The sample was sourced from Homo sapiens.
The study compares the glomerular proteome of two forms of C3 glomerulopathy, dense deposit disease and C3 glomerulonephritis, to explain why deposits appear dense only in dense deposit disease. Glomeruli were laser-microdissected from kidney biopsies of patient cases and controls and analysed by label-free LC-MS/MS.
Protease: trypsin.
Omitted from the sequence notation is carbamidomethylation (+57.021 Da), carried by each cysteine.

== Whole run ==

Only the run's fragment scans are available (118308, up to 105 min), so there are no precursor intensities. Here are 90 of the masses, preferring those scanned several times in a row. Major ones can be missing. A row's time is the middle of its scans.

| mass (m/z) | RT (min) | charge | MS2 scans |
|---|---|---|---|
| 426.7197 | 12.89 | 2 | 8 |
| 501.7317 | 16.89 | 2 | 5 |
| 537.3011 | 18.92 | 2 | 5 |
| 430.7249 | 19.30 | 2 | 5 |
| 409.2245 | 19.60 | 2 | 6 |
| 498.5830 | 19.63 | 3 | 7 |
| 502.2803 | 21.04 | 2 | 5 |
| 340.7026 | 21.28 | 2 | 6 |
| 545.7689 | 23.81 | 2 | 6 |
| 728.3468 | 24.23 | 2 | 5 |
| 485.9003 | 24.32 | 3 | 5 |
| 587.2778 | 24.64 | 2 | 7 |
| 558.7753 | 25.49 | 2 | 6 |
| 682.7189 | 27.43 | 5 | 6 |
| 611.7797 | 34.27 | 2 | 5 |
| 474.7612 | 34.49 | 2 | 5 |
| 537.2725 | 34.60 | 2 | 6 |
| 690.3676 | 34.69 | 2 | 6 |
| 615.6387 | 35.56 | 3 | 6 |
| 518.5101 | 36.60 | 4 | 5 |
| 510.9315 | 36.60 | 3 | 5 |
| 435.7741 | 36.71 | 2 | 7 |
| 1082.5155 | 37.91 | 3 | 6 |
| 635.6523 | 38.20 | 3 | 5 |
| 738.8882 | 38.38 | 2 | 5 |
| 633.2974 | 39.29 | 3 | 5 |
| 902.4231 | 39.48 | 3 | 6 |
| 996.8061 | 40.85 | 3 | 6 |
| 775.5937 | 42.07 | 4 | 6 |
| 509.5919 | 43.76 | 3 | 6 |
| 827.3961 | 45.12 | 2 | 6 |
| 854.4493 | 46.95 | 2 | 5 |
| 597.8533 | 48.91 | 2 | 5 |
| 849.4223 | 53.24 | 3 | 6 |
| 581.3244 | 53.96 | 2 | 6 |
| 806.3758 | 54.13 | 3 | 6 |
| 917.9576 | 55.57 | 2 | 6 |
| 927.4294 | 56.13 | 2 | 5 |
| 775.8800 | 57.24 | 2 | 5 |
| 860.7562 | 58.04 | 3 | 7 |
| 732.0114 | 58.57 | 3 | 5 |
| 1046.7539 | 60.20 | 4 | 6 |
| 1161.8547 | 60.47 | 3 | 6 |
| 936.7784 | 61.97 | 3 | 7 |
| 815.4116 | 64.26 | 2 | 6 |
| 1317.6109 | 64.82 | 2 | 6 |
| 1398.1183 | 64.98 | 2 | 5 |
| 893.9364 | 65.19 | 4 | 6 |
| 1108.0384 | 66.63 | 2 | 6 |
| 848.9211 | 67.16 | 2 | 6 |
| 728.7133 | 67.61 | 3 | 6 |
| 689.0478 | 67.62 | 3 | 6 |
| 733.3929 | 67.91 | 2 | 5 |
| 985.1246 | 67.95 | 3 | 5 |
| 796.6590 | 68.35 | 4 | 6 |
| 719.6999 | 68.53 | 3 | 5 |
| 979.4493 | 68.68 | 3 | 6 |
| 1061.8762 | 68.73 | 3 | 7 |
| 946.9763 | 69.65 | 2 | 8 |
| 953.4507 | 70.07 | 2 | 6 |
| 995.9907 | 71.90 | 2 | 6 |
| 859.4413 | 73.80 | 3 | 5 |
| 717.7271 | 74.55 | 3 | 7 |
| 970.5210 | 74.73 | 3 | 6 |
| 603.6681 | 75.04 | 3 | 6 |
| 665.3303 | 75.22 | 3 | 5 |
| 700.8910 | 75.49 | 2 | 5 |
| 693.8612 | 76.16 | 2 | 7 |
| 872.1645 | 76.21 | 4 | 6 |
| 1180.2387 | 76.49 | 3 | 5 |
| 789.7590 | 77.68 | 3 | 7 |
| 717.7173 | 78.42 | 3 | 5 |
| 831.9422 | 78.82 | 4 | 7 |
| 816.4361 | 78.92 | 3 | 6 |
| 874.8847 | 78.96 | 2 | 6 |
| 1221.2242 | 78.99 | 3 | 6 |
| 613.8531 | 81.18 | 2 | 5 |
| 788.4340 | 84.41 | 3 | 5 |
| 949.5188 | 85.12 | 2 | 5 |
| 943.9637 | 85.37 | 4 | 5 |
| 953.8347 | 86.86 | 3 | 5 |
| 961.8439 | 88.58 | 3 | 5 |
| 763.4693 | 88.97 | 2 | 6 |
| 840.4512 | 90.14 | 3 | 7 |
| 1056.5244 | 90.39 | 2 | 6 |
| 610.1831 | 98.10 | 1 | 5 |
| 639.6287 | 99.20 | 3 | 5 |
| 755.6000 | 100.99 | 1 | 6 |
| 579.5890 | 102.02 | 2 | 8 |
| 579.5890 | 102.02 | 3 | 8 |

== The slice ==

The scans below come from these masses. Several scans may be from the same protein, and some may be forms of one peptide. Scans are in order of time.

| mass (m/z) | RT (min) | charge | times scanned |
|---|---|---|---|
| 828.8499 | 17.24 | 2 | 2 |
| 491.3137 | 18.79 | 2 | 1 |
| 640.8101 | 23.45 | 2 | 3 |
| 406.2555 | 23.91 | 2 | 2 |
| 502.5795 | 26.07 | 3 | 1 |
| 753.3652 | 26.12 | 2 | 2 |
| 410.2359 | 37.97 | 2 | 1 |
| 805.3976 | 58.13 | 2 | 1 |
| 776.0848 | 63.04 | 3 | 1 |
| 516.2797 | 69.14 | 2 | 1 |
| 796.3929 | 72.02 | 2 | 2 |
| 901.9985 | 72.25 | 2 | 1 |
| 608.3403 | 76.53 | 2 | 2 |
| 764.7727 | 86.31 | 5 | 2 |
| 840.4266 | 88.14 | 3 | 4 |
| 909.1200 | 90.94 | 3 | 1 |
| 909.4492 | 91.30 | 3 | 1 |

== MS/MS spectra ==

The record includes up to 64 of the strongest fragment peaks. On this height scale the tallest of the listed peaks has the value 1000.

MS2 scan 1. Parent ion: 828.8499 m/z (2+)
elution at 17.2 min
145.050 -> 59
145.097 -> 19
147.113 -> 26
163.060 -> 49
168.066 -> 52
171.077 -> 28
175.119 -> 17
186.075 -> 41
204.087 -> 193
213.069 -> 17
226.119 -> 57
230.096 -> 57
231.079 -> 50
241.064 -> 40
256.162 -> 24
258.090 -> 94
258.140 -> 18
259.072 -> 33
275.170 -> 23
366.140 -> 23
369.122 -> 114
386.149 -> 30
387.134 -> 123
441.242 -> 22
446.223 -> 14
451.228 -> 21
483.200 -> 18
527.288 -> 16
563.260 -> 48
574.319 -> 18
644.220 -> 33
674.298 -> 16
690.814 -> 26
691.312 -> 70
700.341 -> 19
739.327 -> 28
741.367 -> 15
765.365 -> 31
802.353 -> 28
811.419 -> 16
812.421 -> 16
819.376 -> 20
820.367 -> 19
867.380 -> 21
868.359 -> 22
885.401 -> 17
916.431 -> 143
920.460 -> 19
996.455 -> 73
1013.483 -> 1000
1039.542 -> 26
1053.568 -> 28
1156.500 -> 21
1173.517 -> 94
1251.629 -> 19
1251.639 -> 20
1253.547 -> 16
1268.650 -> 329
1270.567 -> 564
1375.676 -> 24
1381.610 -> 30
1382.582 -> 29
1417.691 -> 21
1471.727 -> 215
Fragment assignments: 147.11 = y1, 226.12 = internal PQ, 230.10 = a2, 258.09 = b2, 275.17 = y2, 369.12 = b3-H2O, 387.13 = b3, 451.23 = internal PPQQ, 483.20 = internal CPPQ, 563.26 = y4, 644.22 = b5, 674.30 = y5-NH3, 691.31 = y5, 802.35 = y6-NH3, 819.38 = y6, 916.43 = y7, 996.46 = y8-NH3, 1013.48 = y8, 1173.52 = y9, 1253.55 = y10-NH3, 1270.57 = y10, 1382.58 = y11-NH3
Sequence: CPQ[+0.9840]PCPPQQCQQK - firm
Source protein: Small proline-rich protein 2B (SPRR2B, P35325) (or a close relative)

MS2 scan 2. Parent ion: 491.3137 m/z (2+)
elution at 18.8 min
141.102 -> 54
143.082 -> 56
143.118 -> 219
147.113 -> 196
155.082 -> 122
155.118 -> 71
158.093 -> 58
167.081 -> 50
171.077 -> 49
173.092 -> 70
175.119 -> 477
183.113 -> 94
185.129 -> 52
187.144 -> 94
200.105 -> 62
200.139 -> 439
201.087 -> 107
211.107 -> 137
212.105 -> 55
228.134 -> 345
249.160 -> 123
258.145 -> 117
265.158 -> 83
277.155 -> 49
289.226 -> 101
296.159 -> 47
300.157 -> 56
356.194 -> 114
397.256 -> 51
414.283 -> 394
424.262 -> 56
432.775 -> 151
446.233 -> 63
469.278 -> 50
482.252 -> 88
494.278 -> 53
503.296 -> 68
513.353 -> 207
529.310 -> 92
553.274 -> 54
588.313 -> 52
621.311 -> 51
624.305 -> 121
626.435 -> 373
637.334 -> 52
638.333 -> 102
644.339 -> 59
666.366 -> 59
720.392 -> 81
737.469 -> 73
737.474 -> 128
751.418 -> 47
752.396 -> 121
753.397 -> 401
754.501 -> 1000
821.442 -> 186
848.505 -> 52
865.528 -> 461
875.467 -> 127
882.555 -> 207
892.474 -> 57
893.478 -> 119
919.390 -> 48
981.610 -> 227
Fragment assignments: 158.09 = y1-NH3, 175.12 = y1, 200.14 = a2, 211.11 = b2-NH3, 228.13 = b2, 356.19 = b3, 397.26 = y3-NH3, 414.28 = y3, 469.28 = b4, 513.35 = y4, 626.44 = y5, 737.47 = y6-NH3, 754.50 = y6, 865.53 = y7-NH3, 882.56 = y7
Sequence: VQQLVPK[+14.0157]R - good
Source protein: Alpha-actinin-4 (ACTN4, O43707)

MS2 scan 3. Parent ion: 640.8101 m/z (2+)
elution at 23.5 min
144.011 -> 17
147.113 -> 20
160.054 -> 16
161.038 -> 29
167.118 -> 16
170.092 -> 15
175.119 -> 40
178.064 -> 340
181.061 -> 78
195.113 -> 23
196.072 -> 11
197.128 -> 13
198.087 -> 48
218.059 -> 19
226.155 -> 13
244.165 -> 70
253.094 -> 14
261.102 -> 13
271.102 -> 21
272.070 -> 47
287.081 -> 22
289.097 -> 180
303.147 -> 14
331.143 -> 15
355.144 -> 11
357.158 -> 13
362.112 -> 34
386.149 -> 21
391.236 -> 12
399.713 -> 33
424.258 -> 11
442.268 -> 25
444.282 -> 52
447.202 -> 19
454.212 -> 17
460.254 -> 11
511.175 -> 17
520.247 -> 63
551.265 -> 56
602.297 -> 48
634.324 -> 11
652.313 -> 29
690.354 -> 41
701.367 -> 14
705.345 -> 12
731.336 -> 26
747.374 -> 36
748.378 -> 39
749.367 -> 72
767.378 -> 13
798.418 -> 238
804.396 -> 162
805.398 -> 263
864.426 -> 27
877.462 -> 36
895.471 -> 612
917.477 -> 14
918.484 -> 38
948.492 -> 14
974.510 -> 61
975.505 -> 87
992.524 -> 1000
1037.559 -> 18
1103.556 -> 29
Fragment assignments: 147.11 = y1, 167.12 = internal PP-CO, 195.11 = internal PP, 197.13 = internal PV, 226.16 = y2-H2O, 244.17 = y2, 261.10 = a2, 272.07 = b2-NH3, 289.10 = b2, 357.16 = internal PVC, 386.15 = b3, 391.24 = internal PPPV, 399.71 = y7^2+, 424.26 = y4-H2O, 442.27 = y4, 454.21 = internal PPVC, 551.27 = internal PPPVC, 602.30 = y5, 652.31 = internal PPVCPT, 701.37 = y6, 798.42 = y7, 877.46 = y8-H2O, 895.47 = y8, 974.51 = y9-H2O, 975.51 = y9-NH3, 992.52 = y9, 1103.56 = y10-NH3
Sequence: CQPPPVCPTPK - firm
Source protein: Small proline-rich protein 2B (SPRR2B, P35325) (or a close relative)

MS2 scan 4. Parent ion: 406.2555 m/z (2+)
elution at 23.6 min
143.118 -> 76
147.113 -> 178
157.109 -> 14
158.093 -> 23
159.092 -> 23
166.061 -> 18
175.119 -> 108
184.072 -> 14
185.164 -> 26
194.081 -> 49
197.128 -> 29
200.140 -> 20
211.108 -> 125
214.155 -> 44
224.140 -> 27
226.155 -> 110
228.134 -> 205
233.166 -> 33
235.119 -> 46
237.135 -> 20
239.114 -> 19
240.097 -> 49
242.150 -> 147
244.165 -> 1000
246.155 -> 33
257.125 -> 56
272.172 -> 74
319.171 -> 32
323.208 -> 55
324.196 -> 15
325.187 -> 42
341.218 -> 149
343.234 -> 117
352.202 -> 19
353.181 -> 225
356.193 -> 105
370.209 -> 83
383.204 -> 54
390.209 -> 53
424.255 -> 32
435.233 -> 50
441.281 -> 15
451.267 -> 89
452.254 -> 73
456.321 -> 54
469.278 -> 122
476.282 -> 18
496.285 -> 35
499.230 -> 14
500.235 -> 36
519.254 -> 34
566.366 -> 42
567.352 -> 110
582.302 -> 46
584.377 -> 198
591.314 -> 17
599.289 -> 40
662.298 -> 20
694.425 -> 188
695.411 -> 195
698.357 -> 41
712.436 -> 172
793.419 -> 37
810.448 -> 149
Compared with scan 2, this peptide measures about 170.12 Da lighter. Recurring here: scan 2's b2, b3 and b4. Shifted by that mass: that scan's y3 to 244.17 (y2 here), y4 to 343.23 (y3 here), y5 to 456.32 (y4 here), y6 to 584.38 (y5 here), y7 to 712.44 (y6 here).
Fragment assignments: 147.11 = y1, 197.13 = internal VP, 200.14 = a2, 211.11 = b2-NH3, 214.16 = internal QL-CO, 226.16 = y2-H2O, 228.13 = b2, 242.15 = internal QL, 244.17 = y2, 257.13 = internal QQ, 341.22 = internal QLV, 343.23 = y3, 356.19 = b3, 370.21 = internal QQL, 441.28 = a4, 451.27 = b4-H2O, 452.25 = b4-NH3, 456.32 = y4, 469.28 = b4, 567.35 = y5-NH3, 584.38 = y5, 695.41 = y6-NH3, 712.44 = y6
Sequence: VQQLVPK - firm
Source protein: Alpha-actinin-4 (ACTN4, O43707)

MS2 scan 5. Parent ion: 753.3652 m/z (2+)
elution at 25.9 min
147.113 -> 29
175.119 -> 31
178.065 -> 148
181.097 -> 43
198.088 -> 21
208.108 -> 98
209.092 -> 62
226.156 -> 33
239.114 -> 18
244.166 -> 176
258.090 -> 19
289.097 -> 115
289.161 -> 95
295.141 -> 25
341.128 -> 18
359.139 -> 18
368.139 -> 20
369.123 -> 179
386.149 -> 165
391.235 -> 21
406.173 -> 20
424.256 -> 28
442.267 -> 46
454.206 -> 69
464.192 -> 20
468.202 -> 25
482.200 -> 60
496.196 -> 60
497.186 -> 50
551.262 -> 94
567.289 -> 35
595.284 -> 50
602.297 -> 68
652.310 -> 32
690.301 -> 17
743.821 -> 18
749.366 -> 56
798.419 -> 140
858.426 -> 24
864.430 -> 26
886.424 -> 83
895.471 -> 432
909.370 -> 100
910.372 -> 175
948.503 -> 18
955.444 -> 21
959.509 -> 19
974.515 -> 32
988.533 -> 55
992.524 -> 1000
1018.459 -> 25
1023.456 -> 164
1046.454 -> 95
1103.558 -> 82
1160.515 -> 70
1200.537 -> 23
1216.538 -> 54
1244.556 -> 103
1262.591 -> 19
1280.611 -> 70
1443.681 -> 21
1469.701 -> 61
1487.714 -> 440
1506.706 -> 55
Relative to scan 3, this peptide measures about 225.11 Da heavier. The peaks in common include scan 3's y1, y2, y4, y5, y7, y8 and y9.
Fragment assignments: 147.11 = y1, 208.11 = b2-H2O, 209.09 = b2-NH3, 226.16 = y2-H2O, 244.17 = y2, 258.09 = internal PC, 289.10 = internal CQ, 341.13 = internal CPT-H2O, 359.14 = internal CPT, 368.14 = b3-H2O, 369.12 = b3-NH3, 386.15 = b3, 391.24 = internal PPPV, 424.26 = y4-H2O, 442.27 = y4, 496.20 = b4-H2O, 497.19 = b4-NH3, 551.26 = internal PPPVC, 602.30 = y5, 652.31 = internal PPVCPT, 690.30 = b6-H2O, 798.42 = y7, 886.42 = b8-H2O, 895.47 = y8, 974.52 = y9-H2O, 992.52 = y9, 1046.45 = b9-H2O, 1103.56 = y10-NH3, 1244.56 = b11-H2O, 1280.61 = y11
Sequence: QPCQPPPVCPTPK - firm
Source protein: Small proline-rich protein 2B (SPRR2B, P35325) (or a close relative)

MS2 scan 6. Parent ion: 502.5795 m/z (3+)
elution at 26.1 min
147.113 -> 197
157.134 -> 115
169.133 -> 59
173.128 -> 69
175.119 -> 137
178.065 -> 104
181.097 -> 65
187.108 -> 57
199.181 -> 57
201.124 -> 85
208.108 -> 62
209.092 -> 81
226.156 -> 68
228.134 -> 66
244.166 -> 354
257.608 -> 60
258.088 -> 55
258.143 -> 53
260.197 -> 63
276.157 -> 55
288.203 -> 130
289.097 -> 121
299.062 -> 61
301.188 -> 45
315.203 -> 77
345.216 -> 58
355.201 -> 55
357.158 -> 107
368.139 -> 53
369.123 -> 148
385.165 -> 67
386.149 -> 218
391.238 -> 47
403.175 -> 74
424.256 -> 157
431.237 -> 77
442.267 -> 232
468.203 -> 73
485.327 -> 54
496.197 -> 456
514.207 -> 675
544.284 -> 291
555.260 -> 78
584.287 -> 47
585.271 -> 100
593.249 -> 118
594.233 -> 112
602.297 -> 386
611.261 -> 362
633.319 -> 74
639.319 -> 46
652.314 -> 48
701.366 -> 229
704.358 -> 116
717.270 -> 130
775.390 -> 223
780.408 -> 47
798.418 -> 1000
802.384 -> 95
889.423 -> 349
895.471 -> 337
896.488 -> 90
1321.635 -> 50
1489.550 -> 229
The same neutral mass as scan 5, at another charge and at about the same time. Recurring here: scan 5's b3, y1, y2, y4, y5, y7 and y8.
Fragment assignments: 147.11 = y1, 208.11 = b2-H2O, 209.09 = b2-NH3, 226.16 = y2-H2O, 244.17 = y2, 289.10 = internal CQ, 345.22 = y3, 357.16 = internal PVC, 368.14 = b3-H2O, 369.12 = b3-NH3, 386.15 = b3, 424.26 = y4-H2O, 442.27 = y4, 496.20 = b4-H2O, 514.21 = b4, 555.26 = internal PVCPT, 584.29 = y5-H2O, 585.27 = y5-NH3, 593.25 = b5-H2O, 594.23 = b5-NH3, 602.30 = y5, 611.26 = b5, 652.31 = internal PPVCPT, 701.37 = y6, 780.41 = y7-H2O, 798.42 = y7, 895.47 = y8
Sequence: QPCQPPPVCPTPK - firm
Source protein: Small proline-rich protein 2B (SPRR2B, P35325) (or a close relative)

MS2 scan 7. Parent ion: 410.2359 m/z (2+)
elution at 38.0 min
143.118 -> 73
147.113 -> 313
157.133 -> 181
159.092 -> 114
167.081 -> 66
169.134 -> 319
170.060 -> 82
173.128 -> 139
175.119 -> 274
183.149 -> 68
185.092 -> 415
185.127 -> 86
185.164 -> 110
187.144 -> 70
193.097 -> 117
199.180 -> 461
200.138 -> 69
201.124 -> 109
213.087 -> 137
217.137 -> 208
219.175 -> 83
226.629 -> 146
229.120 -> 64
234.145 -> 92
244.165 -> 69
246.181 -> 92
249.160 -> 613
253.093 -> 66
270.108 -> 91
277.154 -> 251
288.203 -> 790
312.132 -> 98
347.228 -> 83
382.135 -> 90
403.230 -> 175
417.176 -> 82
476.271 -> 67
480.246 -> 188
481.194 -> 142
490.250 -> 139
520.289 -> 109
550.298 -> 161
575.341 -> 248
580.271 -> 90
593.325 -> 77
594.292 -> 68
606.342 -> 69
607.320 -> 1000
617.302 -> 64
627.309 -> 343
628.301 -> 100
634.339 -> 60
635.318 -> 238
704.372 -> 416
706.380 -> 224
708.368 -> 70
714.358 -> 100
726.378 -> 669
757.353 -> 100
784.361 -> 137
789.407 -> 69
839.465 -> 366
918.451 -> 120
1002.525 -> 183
Fragment assignments: 147.11 = y1, 217.14 = a2, 234.15 = y2, 347.23 = y3, 476.27 = y4, 575.34 = y5, 706.38 = y6
Sequence: LMVELSK - good
Source protein: T-complex protein 1 subunit epsilon (CCT5, P48643)
Likely co-fragmented peptide: DPGFDLR [z=2] - 175.12 = y1, 213.09 = b2, 270.11 = b3, 288.20 = y2, 403.23 = y3, 417.18 = b4, 550.30 = y4, 607.32 = y5, 704.37 = y6

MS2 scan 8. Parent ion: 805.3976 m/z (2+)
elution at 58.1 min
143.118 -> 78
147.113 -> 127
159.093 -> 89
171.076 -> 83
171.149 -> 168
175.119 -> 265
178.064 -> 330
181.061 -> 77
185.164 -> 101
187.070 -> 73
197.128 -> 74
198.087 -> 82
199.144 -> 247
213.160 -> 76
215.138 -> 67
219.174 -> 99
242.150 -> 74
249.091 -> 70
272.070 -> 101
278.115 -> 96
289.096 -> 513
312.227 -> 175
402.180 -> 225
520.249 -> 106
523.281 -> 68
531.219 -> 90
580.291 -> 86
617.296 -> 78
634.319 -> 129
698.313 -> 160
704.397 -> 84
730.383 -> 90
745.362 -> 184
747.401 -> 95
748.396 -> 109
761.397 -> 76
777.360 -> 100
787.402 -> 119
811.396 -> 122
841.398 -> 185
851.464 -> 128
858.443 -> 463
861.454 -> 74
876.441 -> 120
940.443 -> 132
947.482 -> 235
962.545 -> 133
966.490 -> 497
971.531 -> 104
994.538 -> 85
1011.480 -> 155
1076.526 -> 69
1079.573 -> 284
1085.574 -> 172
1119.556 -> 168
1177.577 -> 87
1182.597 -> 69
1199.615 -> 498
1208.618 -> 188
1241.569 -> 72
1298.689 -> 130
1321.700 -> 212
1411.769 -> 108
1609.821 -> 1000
Fragment assignments: 147.11 = y1, 272.07 = b2-NH3, 289.10 = b2, 402.18 = b3, 531.22 = b4, 704.40 = y6, 851.46 = y7, 966.49 = y8, 1079.57 = y9, 1208.62 = y10, 1321.70 = y11
Sequence: CQLEIN[+0.9840]FNTLQTK - firm
Source protein: Alpha-actinin-4 (ACTN4, O43707) (or a close relative)

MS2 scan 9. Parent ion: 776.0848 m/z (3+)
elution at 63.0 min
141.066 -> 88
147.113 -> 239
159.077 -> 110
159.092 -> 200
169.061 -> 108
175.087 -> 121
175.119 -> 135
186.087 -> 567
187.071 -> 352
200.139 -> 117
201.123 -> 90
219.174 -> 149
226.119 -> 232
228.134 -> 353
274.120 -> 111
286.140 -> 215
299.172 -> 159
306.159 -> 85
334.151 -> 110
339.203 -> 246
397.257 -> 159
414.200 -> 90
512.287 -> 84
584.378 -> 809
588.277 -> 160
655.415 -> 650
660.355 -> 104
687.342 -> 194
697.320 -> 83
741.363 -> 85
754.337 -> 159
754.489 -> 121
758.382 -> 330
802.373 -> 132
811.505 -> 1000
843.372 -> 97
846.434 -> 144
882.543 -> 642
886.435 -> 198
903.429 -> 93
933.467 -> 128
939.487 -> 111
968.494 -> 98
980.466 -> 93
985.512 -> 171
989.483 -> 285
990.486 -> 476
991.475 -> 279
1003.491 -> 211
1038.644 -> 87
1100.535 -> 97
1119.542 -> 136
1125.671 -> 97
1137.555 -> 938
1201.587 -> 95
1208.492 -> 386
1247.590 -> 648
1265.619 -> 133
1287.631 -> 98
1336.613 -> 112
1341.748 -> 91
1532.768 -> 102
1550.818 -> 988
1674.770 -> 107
Fragment assignments: 147.11 = y1, 169.06 = b2-NH3, 186.09 = b2, 228.13 = internal AGV, 299.17 = b3, 339.20 = internal LPQ, 584.38 = y5, 588.28 = internal PQSFQ, 655.42 = y6, 687.34 = internal PQSFQV, 741.36 = b7-NH3, 754.49 = y7, 758.38 = b7, 811.51 = y8, 882.54 = y9, 886.44 = b8, 968.49 = b9-NH3, 985.51 = b9, 1038.64 = y10, 1100.54 = b10, 1125.67 = y11, 1201.59 = b11, 1341.75 = y13
Sequence: ANLPQSFQVDTSK[+27.9949]AGVAPLQVK - good
Source protein: Filamin-A (FLNA, P21333)

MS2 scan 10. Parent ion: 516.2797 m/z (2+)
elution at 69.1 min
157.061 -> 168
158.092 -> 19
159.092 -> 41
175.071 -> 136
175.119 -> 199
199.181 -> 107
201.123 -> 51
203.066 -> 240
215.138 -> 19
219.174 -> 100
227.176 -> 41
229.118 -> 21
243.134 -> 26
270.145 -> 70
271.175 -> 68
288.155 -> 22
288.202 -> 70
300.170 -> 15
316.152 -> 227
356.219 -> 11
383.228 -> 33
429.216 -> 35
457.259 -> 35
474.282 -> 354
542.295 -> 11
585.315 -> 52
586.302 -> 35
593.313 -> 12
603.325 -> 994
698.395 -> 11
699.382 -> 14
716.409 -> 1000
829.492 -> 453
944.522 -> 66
Fragment assignments: 158.09 = y1-NH3, 159.09 = imm W, 175.07 = a2, 175.12 = y1, 199.18 = internal LL-CO, 201.12 = internal DL-CO, 203.07 = b2, 215.14 = internal LE-CO, 227.18 = internal LL, 229.12 = internal DL, 243.13 = internal LE, 271.18 = y2-NH3, 288.16 = a3, 288.20 = y2, 300.17 = internal WI, 316.15 = b3, 356.22 = internal LLE, 429.22 = internal LEW, 457.26 = y3-NH3, 474.28 = y3, 542.30 = internal LLEW, 585.32 = y4-H2O, 586.30 = y4-NH3, 603.33 = y4, 698.40 = y5-H2O, 699.38 = y5-NH3, 716.41 = y5, 829.49 = y6, 944.52 = y7
Sequence: SDLLEWIR - firm
Source protein: Alpha-actinin-4 (ACTN4, O43707) (or a close relative)

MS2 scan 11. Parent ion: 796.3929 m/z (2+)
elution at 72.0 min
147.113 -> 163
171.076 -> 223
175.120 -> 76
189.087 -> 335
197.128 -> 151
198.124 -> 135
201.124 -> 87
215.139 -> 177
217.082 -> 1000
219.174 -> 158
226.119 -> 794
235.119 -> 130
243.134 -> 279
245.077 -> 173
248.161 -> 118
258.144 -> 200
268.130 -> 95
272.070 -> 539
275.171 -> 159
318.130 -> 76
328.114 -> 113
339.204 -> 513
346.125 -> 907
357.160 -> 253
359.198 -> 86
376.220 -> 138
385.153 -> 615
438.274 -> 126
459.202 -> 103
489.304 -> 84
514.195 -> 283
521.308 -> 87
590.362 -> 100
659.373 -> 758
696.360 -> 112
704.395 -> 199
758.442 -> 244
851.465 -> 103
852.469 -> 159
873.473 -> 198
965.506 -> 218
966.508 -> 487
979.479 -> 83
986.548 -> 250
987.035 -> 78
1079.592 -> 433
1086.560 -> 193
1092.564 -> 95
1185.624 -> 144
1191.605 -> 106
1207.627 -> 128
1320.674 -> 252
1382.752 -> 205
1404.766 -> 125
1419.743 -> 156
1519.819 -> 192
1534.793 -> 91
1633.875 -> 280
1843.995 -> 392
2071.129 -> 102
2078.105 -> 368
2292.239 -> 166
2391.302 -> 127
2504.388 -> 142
Compared with scan 8, the neutral mass is about 18.01 Da lighter. The peaks in common include scan 8's y1, y6 and y7.
Fragment assignments: 147.11 = y1, 248.16 = y2, 272.07 = b2, 357.16 = a3, 359.20 = y3-NH3, 376.22 = y3, 385.15 = b3, 489.30 = y4, 514.20 = b4, 704.40 = y6, 851.47 = y7, 965.51 = y8, 1207.63 = y10
Sequence: CQ[-17.0265]LEINFNTLQTK - fair
Source protein: Alpha-actinin-4 (ACTN4, O43707) (or a close relative), if the peptide is right

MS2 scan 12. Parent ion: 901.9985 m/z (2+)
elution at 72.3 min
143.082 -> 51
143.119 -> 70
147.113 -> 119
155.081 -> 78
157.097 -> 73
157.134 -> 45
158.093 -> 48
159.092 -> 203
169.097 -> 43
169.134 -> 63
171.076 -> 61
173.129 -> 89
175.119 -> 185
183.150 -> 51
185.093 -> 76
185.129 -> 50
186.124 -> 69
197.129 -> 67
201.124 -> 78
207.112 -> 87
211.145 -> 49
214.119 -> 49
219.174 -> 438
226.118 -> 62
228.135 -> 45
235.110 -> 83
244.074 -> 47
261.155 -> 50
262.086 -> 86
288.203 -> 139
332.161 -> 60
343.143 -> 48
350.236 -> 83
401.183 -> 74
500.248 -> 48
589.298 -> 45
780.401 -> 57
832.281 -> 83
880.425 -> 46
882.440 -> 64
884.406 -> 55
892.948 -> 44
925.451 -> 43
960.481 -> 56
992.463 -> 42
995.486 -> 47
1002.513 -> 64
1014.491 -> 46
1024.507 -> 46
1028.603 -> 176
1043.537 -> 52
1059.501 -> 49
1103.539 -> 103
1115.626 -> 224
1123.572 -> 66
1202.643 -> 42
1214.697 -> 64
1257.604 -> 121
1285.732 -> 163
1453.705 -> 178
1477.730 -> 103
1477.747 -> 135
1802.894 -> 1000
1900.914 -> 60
Fragment assignments: 147.11 = y1, 157.10 = a2, 185.09 = b2, 332.16 = b3, 401.18 = b4-H2O, 500.25 = b5-H2O, 589.30 = b6, 1028.60 = y9, 1115.63 = y10, 1214.70 = y11, 1285.73 = y12
Sequence: SPFSVAVSPSLDLSK[+27.9949]IK - speculative
Source protein: Filamin-A (FLNA, P21333), if the peptide is right

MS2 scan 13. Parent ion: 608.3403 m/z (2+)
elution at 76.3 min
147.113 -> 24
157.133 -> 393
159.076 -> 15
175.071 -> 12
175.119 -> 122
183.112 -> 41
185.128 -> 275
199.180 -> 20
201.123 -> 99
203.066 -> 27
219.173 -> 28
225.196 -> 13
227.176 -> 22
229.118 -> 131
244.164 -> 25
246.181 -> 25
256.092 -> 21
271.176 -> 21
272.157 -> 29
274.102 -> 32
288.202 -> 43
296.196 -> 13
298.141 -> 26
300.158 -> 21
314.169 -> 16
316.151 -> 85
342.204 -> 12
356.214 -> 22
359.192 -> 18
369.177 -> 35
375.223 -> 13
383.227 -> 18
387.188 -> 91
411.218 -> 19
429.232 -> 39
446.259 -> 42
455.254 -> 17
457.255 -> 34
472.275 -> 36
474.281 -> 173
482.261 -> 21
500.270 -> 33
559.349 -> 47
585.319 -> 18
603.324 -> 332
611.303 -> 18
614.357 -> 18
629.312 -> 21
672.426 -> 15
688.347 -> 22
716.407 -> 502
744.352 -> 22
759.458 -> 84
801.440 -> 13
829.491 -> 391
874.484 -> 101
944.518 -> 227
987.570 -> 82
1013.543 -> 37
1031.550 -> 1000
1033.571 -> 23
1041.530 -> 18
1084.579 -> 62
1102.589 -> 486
Against scan 10, this peptide measures about 184.12 Da heavier. Shared peaks include scan 10's y1, y2, y3, y4, y5, y6 and y7. Shifted by that mass: scan 10's b2 to 387.19 (b4 here), b3 to 500.27 (b5 here).
Fragment assignments: 157.13 = a2, 159.08 = internal AS, 175.07 = internal SD-CO, 175.12 = y1, 185.13 = b2, 199.18 = internal LL-CO, 201.12 = internal DL-CO, 203.07 = internal SD, 227.18 = internal LL, 229.12 = internal DL, 244.16 = a3, 256.09 = internal ASD-H2O, 271.18 = y2-NH3, 272.16 = b3, 274.10 = internal ASD, 288.20 = y2, 298.14 = internal SDL-H2O, 316.15 = internal SDL, 342.20 = internal DLL, 356.21 = internal LLE, 359.19 = a4, 369.18 = b4-H2O, 387.19 = b4, 429.23 = internal SDLL, 457.26 = y3-NH3, 472.28 = a5, 474.28 = y3, 482.26 = b5-H2O, 500.27 = b5, 585.32 = y4-H2O, 603.32 = y4, 716.41 = y5, 829.49 = y6, 944.52 = y7, 1013.54 = y8-H2O, 1031.55 = y8, 1084.58 = y9-H2O, 1102.59 = y9
Sequence: LASDLLEWIR - firm
Source protein: Alpha-actinin-4 (ACTN4, O43707) (or a close relative)

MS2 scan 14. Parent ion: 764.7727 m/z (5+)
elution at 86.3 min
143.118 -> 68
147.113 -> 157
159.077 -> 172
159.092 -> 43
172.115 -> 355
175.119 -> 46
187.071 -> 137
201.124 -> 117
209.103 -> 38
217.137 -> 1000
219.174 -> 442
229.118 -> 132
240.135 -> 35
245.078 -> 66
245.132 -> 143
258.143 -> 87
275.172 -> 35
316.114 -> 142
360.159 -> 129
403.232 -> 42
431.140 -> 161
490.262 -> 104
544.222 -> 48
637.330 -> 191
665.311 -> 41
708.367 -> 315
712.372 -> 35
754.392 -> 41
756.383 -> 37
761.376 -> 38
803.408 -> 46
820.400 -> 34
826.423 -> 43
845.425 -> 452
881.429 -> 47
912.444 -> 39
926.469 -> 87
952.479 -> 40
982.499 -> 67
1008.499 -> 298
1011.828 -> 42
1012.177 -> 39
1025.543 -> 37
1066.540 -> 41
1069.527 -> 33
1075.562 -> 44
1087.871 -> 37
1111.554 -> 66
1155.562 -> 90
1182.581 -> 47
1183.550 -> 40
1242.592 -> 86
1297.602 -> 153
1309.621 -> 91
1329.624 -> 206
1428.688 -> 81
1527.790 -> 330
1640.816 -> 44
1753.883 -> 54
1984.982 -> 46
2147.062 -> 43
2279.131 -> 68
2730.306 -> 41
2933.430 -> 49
Fragment assignments: 147.11 = y1, 159.08 = internal DA-CO, 187.07 = internal DA, 201.12 = internal LD-CO, 209.10 = internal HA, 217.14 = a2, 229.12 = internal LD, 245.08 = internal ED, 245.13 = b2, 258.14 = y2-NH3, 275.17 = y2, 316.11 = internal DAE, 360.16 = b3, 403.23 = y4, 431.14 = internal DAED, 490.26 = y5, 637.33 = y6, 665.31 = y12^2+, 708.37 = y7, 761.38 = prec-NH3^5+, 845.43 = y8, 1008.50 = y9, 1066.54 = y19-H2O^2+, 1155.56 = y10, 1242.59 = y11, 1428.69 = y13, 2279.13 = y20, 2933.43 = y26
Sequence: MLDAEDIVNTARPDEK[+14.0157]AIMTYVSSFYHAFSGAQK - tentative or MLDAEDIVNTARPDE[+14.0157]KAIMTYVSSFYHAFSGAQK - speculative
Localization is not certain.
Source protein: Alpha-actinin-4 (ACTN4, O43707), if the peptide is right

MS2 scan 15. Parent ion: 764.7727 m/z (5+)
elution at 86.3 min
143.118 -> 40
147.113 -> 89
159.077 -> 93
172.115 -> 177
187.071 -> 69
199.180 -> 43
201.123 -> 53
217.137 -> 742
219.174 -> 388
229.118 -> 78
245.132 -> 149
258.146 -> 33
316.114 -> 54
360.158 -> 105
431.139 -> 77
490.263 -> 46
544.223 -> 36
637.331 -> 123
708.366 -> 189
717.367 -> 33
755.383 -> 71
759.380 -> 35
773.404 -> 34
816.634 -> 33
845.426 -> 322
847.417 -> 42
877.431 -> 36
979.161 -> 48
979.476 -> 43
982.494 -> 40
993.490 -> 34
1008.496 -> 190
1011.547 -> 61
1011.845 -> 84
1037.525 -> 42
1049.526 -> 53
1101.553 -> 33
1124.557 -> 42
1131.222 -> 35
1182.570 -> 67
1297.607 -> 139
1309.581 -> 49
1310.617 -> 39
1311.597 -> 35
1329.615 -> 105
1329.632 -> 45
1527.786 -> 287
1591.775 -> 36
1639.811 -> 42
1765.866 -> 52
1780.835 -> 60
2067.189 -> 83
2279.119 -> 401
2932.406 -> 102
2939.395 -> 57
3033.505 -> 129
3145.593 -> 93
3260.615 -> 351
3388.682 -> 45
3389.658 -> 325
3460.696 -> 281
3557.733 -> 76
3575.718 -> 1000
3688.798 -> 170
Fragment assignments: 147.11 = y1, 159.08 = internal DA-CO, 187.07 = internal DA, 201.12 = internal LD-CO, 217.14 = a2, 229.12 = internal LD, 245.13 = b2, 258.15 = y2-NH3, 316.11 = internal DAE, 360.16 = b3, 431.14 = internal DAED, 490.26 = y5, 637.33 = y6, 708.37 = y7, 717.37 = y19^3+, 845.43 = y8, 1008.50 = y9, 1182.57 = b32^3+, 1311.60 = y12-H2O, 1329.62 = y12, 1329.63 = b12, 1591.78 = y14, 2279.12 = y20, 3145.59 = y28, 3260.62 = y29, 3389.66 = y30, 3460.70 = y31, 3557.73 = y32-H2O, 3575.72 = y32, 3688.80 = y33
Sequence: MLDAEDIVNTARPDEK[+14.0157]AIMTYVSSFYHAFSGAQK - tentative or MLDAEDIVNTARPDE[+14.0157]KAIMTYVSSFYHAFSGAQK - speculative or MLDAE[+14.0157]DIVNTARPDEKAIMTYVSSFYHAFSGAQK - speculative or MLDAEDIVNTARPD[+14.0157]EKAIMTYVSSFYHAFSGAQK - speculative
Localization is not certain.
Source protein: Alpha-actinin-4 (ACTN4, O43707), if the peptide is right

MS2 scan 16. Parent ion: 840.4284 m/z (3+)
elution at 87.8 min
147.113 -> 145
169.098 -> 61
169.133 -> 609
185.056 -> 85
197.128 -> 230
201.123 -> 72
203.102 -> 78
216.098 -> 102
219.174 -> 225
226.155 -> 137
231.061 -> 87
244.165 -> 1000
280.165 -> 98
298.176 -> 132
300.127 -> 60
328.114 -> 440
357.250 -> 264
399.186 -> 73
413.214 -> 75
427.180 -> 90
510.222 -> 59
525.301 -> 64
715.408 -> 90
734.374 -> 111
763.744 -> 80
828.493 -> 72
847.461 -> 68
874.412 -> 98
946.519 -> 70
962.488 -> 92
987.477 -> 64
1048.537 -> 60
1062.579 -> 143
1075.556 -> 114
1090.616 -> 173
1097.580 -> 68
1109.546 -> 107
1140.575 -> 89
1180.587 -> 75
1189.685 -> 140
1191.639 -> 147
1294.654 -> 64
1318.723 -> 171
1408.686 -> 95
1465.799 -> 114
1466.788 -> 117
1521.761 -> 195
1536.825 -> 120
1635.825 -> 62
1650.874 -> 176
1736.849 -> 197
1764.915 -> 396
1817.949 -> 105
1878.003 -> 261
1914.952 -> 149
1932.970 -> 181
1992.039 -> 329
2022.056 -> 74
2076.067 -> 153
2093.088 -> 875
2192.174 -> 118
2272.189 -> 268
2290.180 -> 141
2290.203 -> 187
Fragment assignments: 147.11 = y1, 169.13 = internal PV-CO, 197.13 = internal PV, 201.12 = internal VT, 216.10 = internal TN, 226.16 = y2-H2O, 231.06 = b2, 244.17 = y2, 280.17 = internal PVT-H2O, 298.18 = internal PVT, 328.11 = b3, 357.25 = y3, 399.19 = a4, 413.21 = internal LNNA, 427.18 = b4, 510.22 = b5-H2O, 525.30 = internal PVTNL, 763.74 = y20^3+, 1090.62 = y9, 1189.69 = y10, 1318.72 = y11, 1465.80 = y12, 1536.83 = y13, 1650.87 = y14, 1764.92 = y15, 1878.00 = y16, 1992.04 = y17, 2076.07 = y18-NH3, 2093.09 = y18, 2192.17 = y19, 2272.19 = y20-NH3
Sequence: DDPVTNLNNAFEVAEK[+14.0157]YLDIPK - fair or DDPVTNLNNAFEVAE[+14.0157]KYLDIPK - speculative or DDPVTNLNNAFEVAEKYLD[+14.0157]IPK - speculative
Localization is not certain.
Source protein: Alpha-actinin-4 (ACTN4, O43707)

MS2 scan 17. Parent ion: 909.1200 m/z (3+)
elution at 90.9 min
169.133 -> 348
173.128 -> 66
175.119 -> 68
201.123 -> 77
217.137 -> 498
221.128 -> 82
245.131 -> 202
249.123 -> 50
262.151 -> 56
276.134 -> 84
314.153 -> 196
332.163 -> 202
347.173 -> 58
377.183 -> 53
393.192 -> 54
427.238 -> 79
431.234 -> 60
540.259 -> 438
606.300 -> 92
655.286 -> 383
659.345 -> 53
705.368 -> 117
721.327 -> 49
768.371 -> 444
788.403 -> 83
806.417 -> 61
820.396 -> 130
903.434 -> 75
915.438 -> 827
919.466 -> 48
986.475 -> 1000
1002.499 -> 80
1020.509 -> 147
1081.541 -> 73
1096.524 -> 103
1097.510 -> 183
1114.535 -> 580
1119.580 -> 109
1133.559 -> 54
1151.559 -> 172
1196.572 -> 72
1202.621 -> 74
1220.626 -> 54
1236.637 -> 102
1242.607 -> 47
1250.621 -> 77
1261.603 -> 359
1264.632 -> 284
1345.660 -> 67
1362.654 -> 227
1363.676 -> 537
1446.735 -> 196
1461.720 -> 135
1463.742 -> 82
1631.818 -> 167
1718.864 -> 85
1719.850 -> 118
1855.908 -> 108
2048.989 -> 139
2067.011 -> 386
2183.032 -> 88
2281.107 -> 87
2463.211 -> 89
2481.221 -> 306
Fragment assignments: 173.13 = internal SL-CO, 175.12 = y1, 201.12 = internal SL, 217.14 = a2, 221.13 = internal TF-CO, 245.13 = b2, 249.12 = internal TF, 262.15 = y2, 276.13 = internal FQ, 314.15 = b3-H2O, 332.16 = b3, 347.17 = internal FQA, 377.18 = internal TFQ, 393.19 = y3, 427.24 = b4-H2O, 431.23 = internal MSLV, 540.26 = y4, 606.30 = internal PNHSGL, 655.29 = y5, 659.35 = b6, 768.37 = y6, 806.42 = b15^2+, 915.44 = y7, 986.48 = y8, 1096.52 = y9-H2O, 1097.51 = y9-NH3, 1114.54 = y9, 1151.56 = b11, 1236.64 = a12, 1261.60 = y10, 1264.63 = b12, 1362.65 = y11, 1446.74 = b14-H2O, 1461.72 = y12, 1631.82 = y14, 1718.86 = y15, 1855.91 = y16, 2048.99 = y18-H2O, 2067.01 = y18, 2281.11 = y20, 2463.21 = y22-H2O, 2481.22 = y22
Sequence: IMSLVDPNHSGLVTFQAFIDFMSR - firm
Source protein: Alpha-actinin-4 (ACTN4, O43707)

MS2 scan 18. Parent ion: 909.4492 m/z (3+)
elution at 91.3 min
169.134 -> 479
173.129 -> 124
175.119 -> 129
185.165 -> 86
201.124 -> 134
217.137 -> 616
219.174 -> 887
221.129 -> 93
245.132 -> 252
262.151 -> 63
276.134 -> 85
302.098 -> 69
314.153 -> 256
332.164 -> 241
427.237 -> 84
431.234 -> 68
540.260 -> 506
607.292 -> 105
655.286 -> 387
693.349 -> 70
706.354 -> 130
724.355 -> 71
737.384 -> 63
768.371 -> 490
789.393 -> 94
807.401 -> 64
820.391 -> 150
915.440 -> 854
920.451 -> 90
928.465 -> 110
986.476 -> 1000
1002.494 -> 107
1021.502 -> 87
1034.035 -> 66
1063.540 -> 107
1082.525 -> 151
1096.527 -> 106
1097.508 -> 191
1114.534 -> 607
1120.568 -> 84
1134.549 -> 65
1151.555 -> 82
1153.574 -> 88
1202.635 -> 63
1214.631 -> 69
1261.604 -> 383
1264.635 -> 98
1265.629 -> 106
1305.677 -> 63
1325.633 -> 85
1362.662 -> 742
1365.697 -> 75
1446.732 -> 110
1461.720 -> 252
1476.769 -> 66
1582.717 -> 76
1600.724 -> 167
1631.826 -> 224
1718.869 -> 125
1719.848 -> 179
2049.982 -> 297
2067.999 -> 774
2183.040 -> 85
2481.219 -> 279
Compared with scan 17, the neutral mass is about 0.99 Da heavier. Recurring here: scan 17's y7, y8, y9, y10, y11, y12, y14 and y15. Shifted by that mass: that scan's b12 to 1265.63, y18 to 2068.00.
Fragment assignments: 173.13 = internal SL-CO, 175.12 = y1, 201.12 = internal SL, 217.14 = a2, 245.13 = b2, 262.15 = y2, 276.13 = internal FQ, 314.15 = b3-H2O, 332.16 = b3, 427.24 = b4-H2O, 431.23 = internal MSLV, 540.26 = y4, 655.29 = y5, 768.37 = y6, 915.44 = y7, 928.47 = y16^2+, 986.48 = y8, 1096.53 = y9-H2O, 1097.51 = y9-NH3, 1114.53 = y9, 1261.60 = y10, 1265.63 = b12, 1362.66 = y11, 1461.72 = y12, 1631.83 = y14, 1718.87 = y15, 2049.98 = y18-H2O, 2068.00 = y18, 2183.04 = y19
Sequence: IMSLVDPN[+0.9840]HSGLVTFQAFIDFMSR - fair or IMSLVDPNHSGLVTFQAFIDFMSR as its M+1 isotope - speculative
Either deamidation, or the instrument picked a heavier isotope.
Source protein: Alpha-actinin-4 (ACTN4, O43707)

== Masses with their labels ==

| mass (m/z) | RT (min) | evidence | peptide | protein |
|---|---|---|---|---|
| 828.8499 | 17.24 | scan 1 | CPQ[+0.9840]PCPPQQCQQK | SPRR2B (or a close relative) |
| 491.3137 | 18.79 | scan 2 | VQQLVPK[+14.0157]R | ACTN4 |
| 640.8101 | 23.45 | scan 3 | CQPPPVCPTPK | SPRR2B (or a close relative) |
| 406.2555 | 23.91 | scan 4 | VQQLVPK | ACTN4 |
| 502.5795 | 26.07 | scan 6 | QPCQPPPVCPTPK | SPRR2B (or a close relative) |
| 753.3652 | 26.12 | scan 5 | QPCQPPPVCPTPK | SPRR2B (or a close relative) |
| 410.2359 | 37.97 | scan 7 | LMVELSK | CCT5 |
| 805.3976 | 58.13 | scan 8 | CQLEIN[+0.9840]FNTLQTK | ACTN4 (or a close relative) |
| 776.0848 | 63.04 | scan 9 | ANLPQSFQVDTSK[+27.9949]AGVAPLQVK | FLNA |
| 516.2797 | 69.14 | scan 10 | SDLLEWIR | ACTN4 (or a close relative) |
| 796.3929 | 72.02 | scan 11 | CQ[-17.0265]LEINFNTLQTK (uncertain) | ACTN4 (or a close relative), if the peptide is right |
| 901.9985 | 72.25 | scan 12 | SPFSVAVSPSLDLSK[+27.9949]IK (only a guess) | FLNA, if the peptide is right |
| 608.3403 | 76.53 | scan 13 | LASDLLEWIR | ACTN4 (or a close relative) |
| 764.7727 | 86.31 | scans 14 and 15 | MLDAEDIVNTARPDEK[+14.0157]AIMTYVSSFYHAFSGAQK (uncertain) | ACTN4, if the peptide is right |
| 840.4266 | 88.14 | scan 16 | DDPVTNLNNAFEVAEK[+14.0157]YLDIPK (site uncertain) | ACTN4 |
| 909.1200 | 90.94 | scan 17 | IMSLVDPNHSGLVTFQAFIDFMSR | ACTN4 |
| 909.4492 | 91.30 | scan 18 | IMSLVDPN[+0.9840]HSGLVTFQAFIDFMSR (uncertain) | ACTN4 |

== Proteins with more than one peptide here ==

- Scans 1, 3, 5 and 6: 3 peptides of Small proline-rich protein 2B (SPRR2B, P35325). These scans cover residues 10-22 and 41-53 of its 72 residues. Each could also come from a close relative.
- Scans 2, 4, 8, 10, 13, 16, 17 and 18: 7 peptides of Alpha-actinin-4 (ACTN4, O43707). These scans cover residues 218-239, 301-310, 351-363, 626-633 and 814-837 of its 911 residues. 3 of the peptides could also come from a close relative. Scans 11, 14 and 15 may belong here too.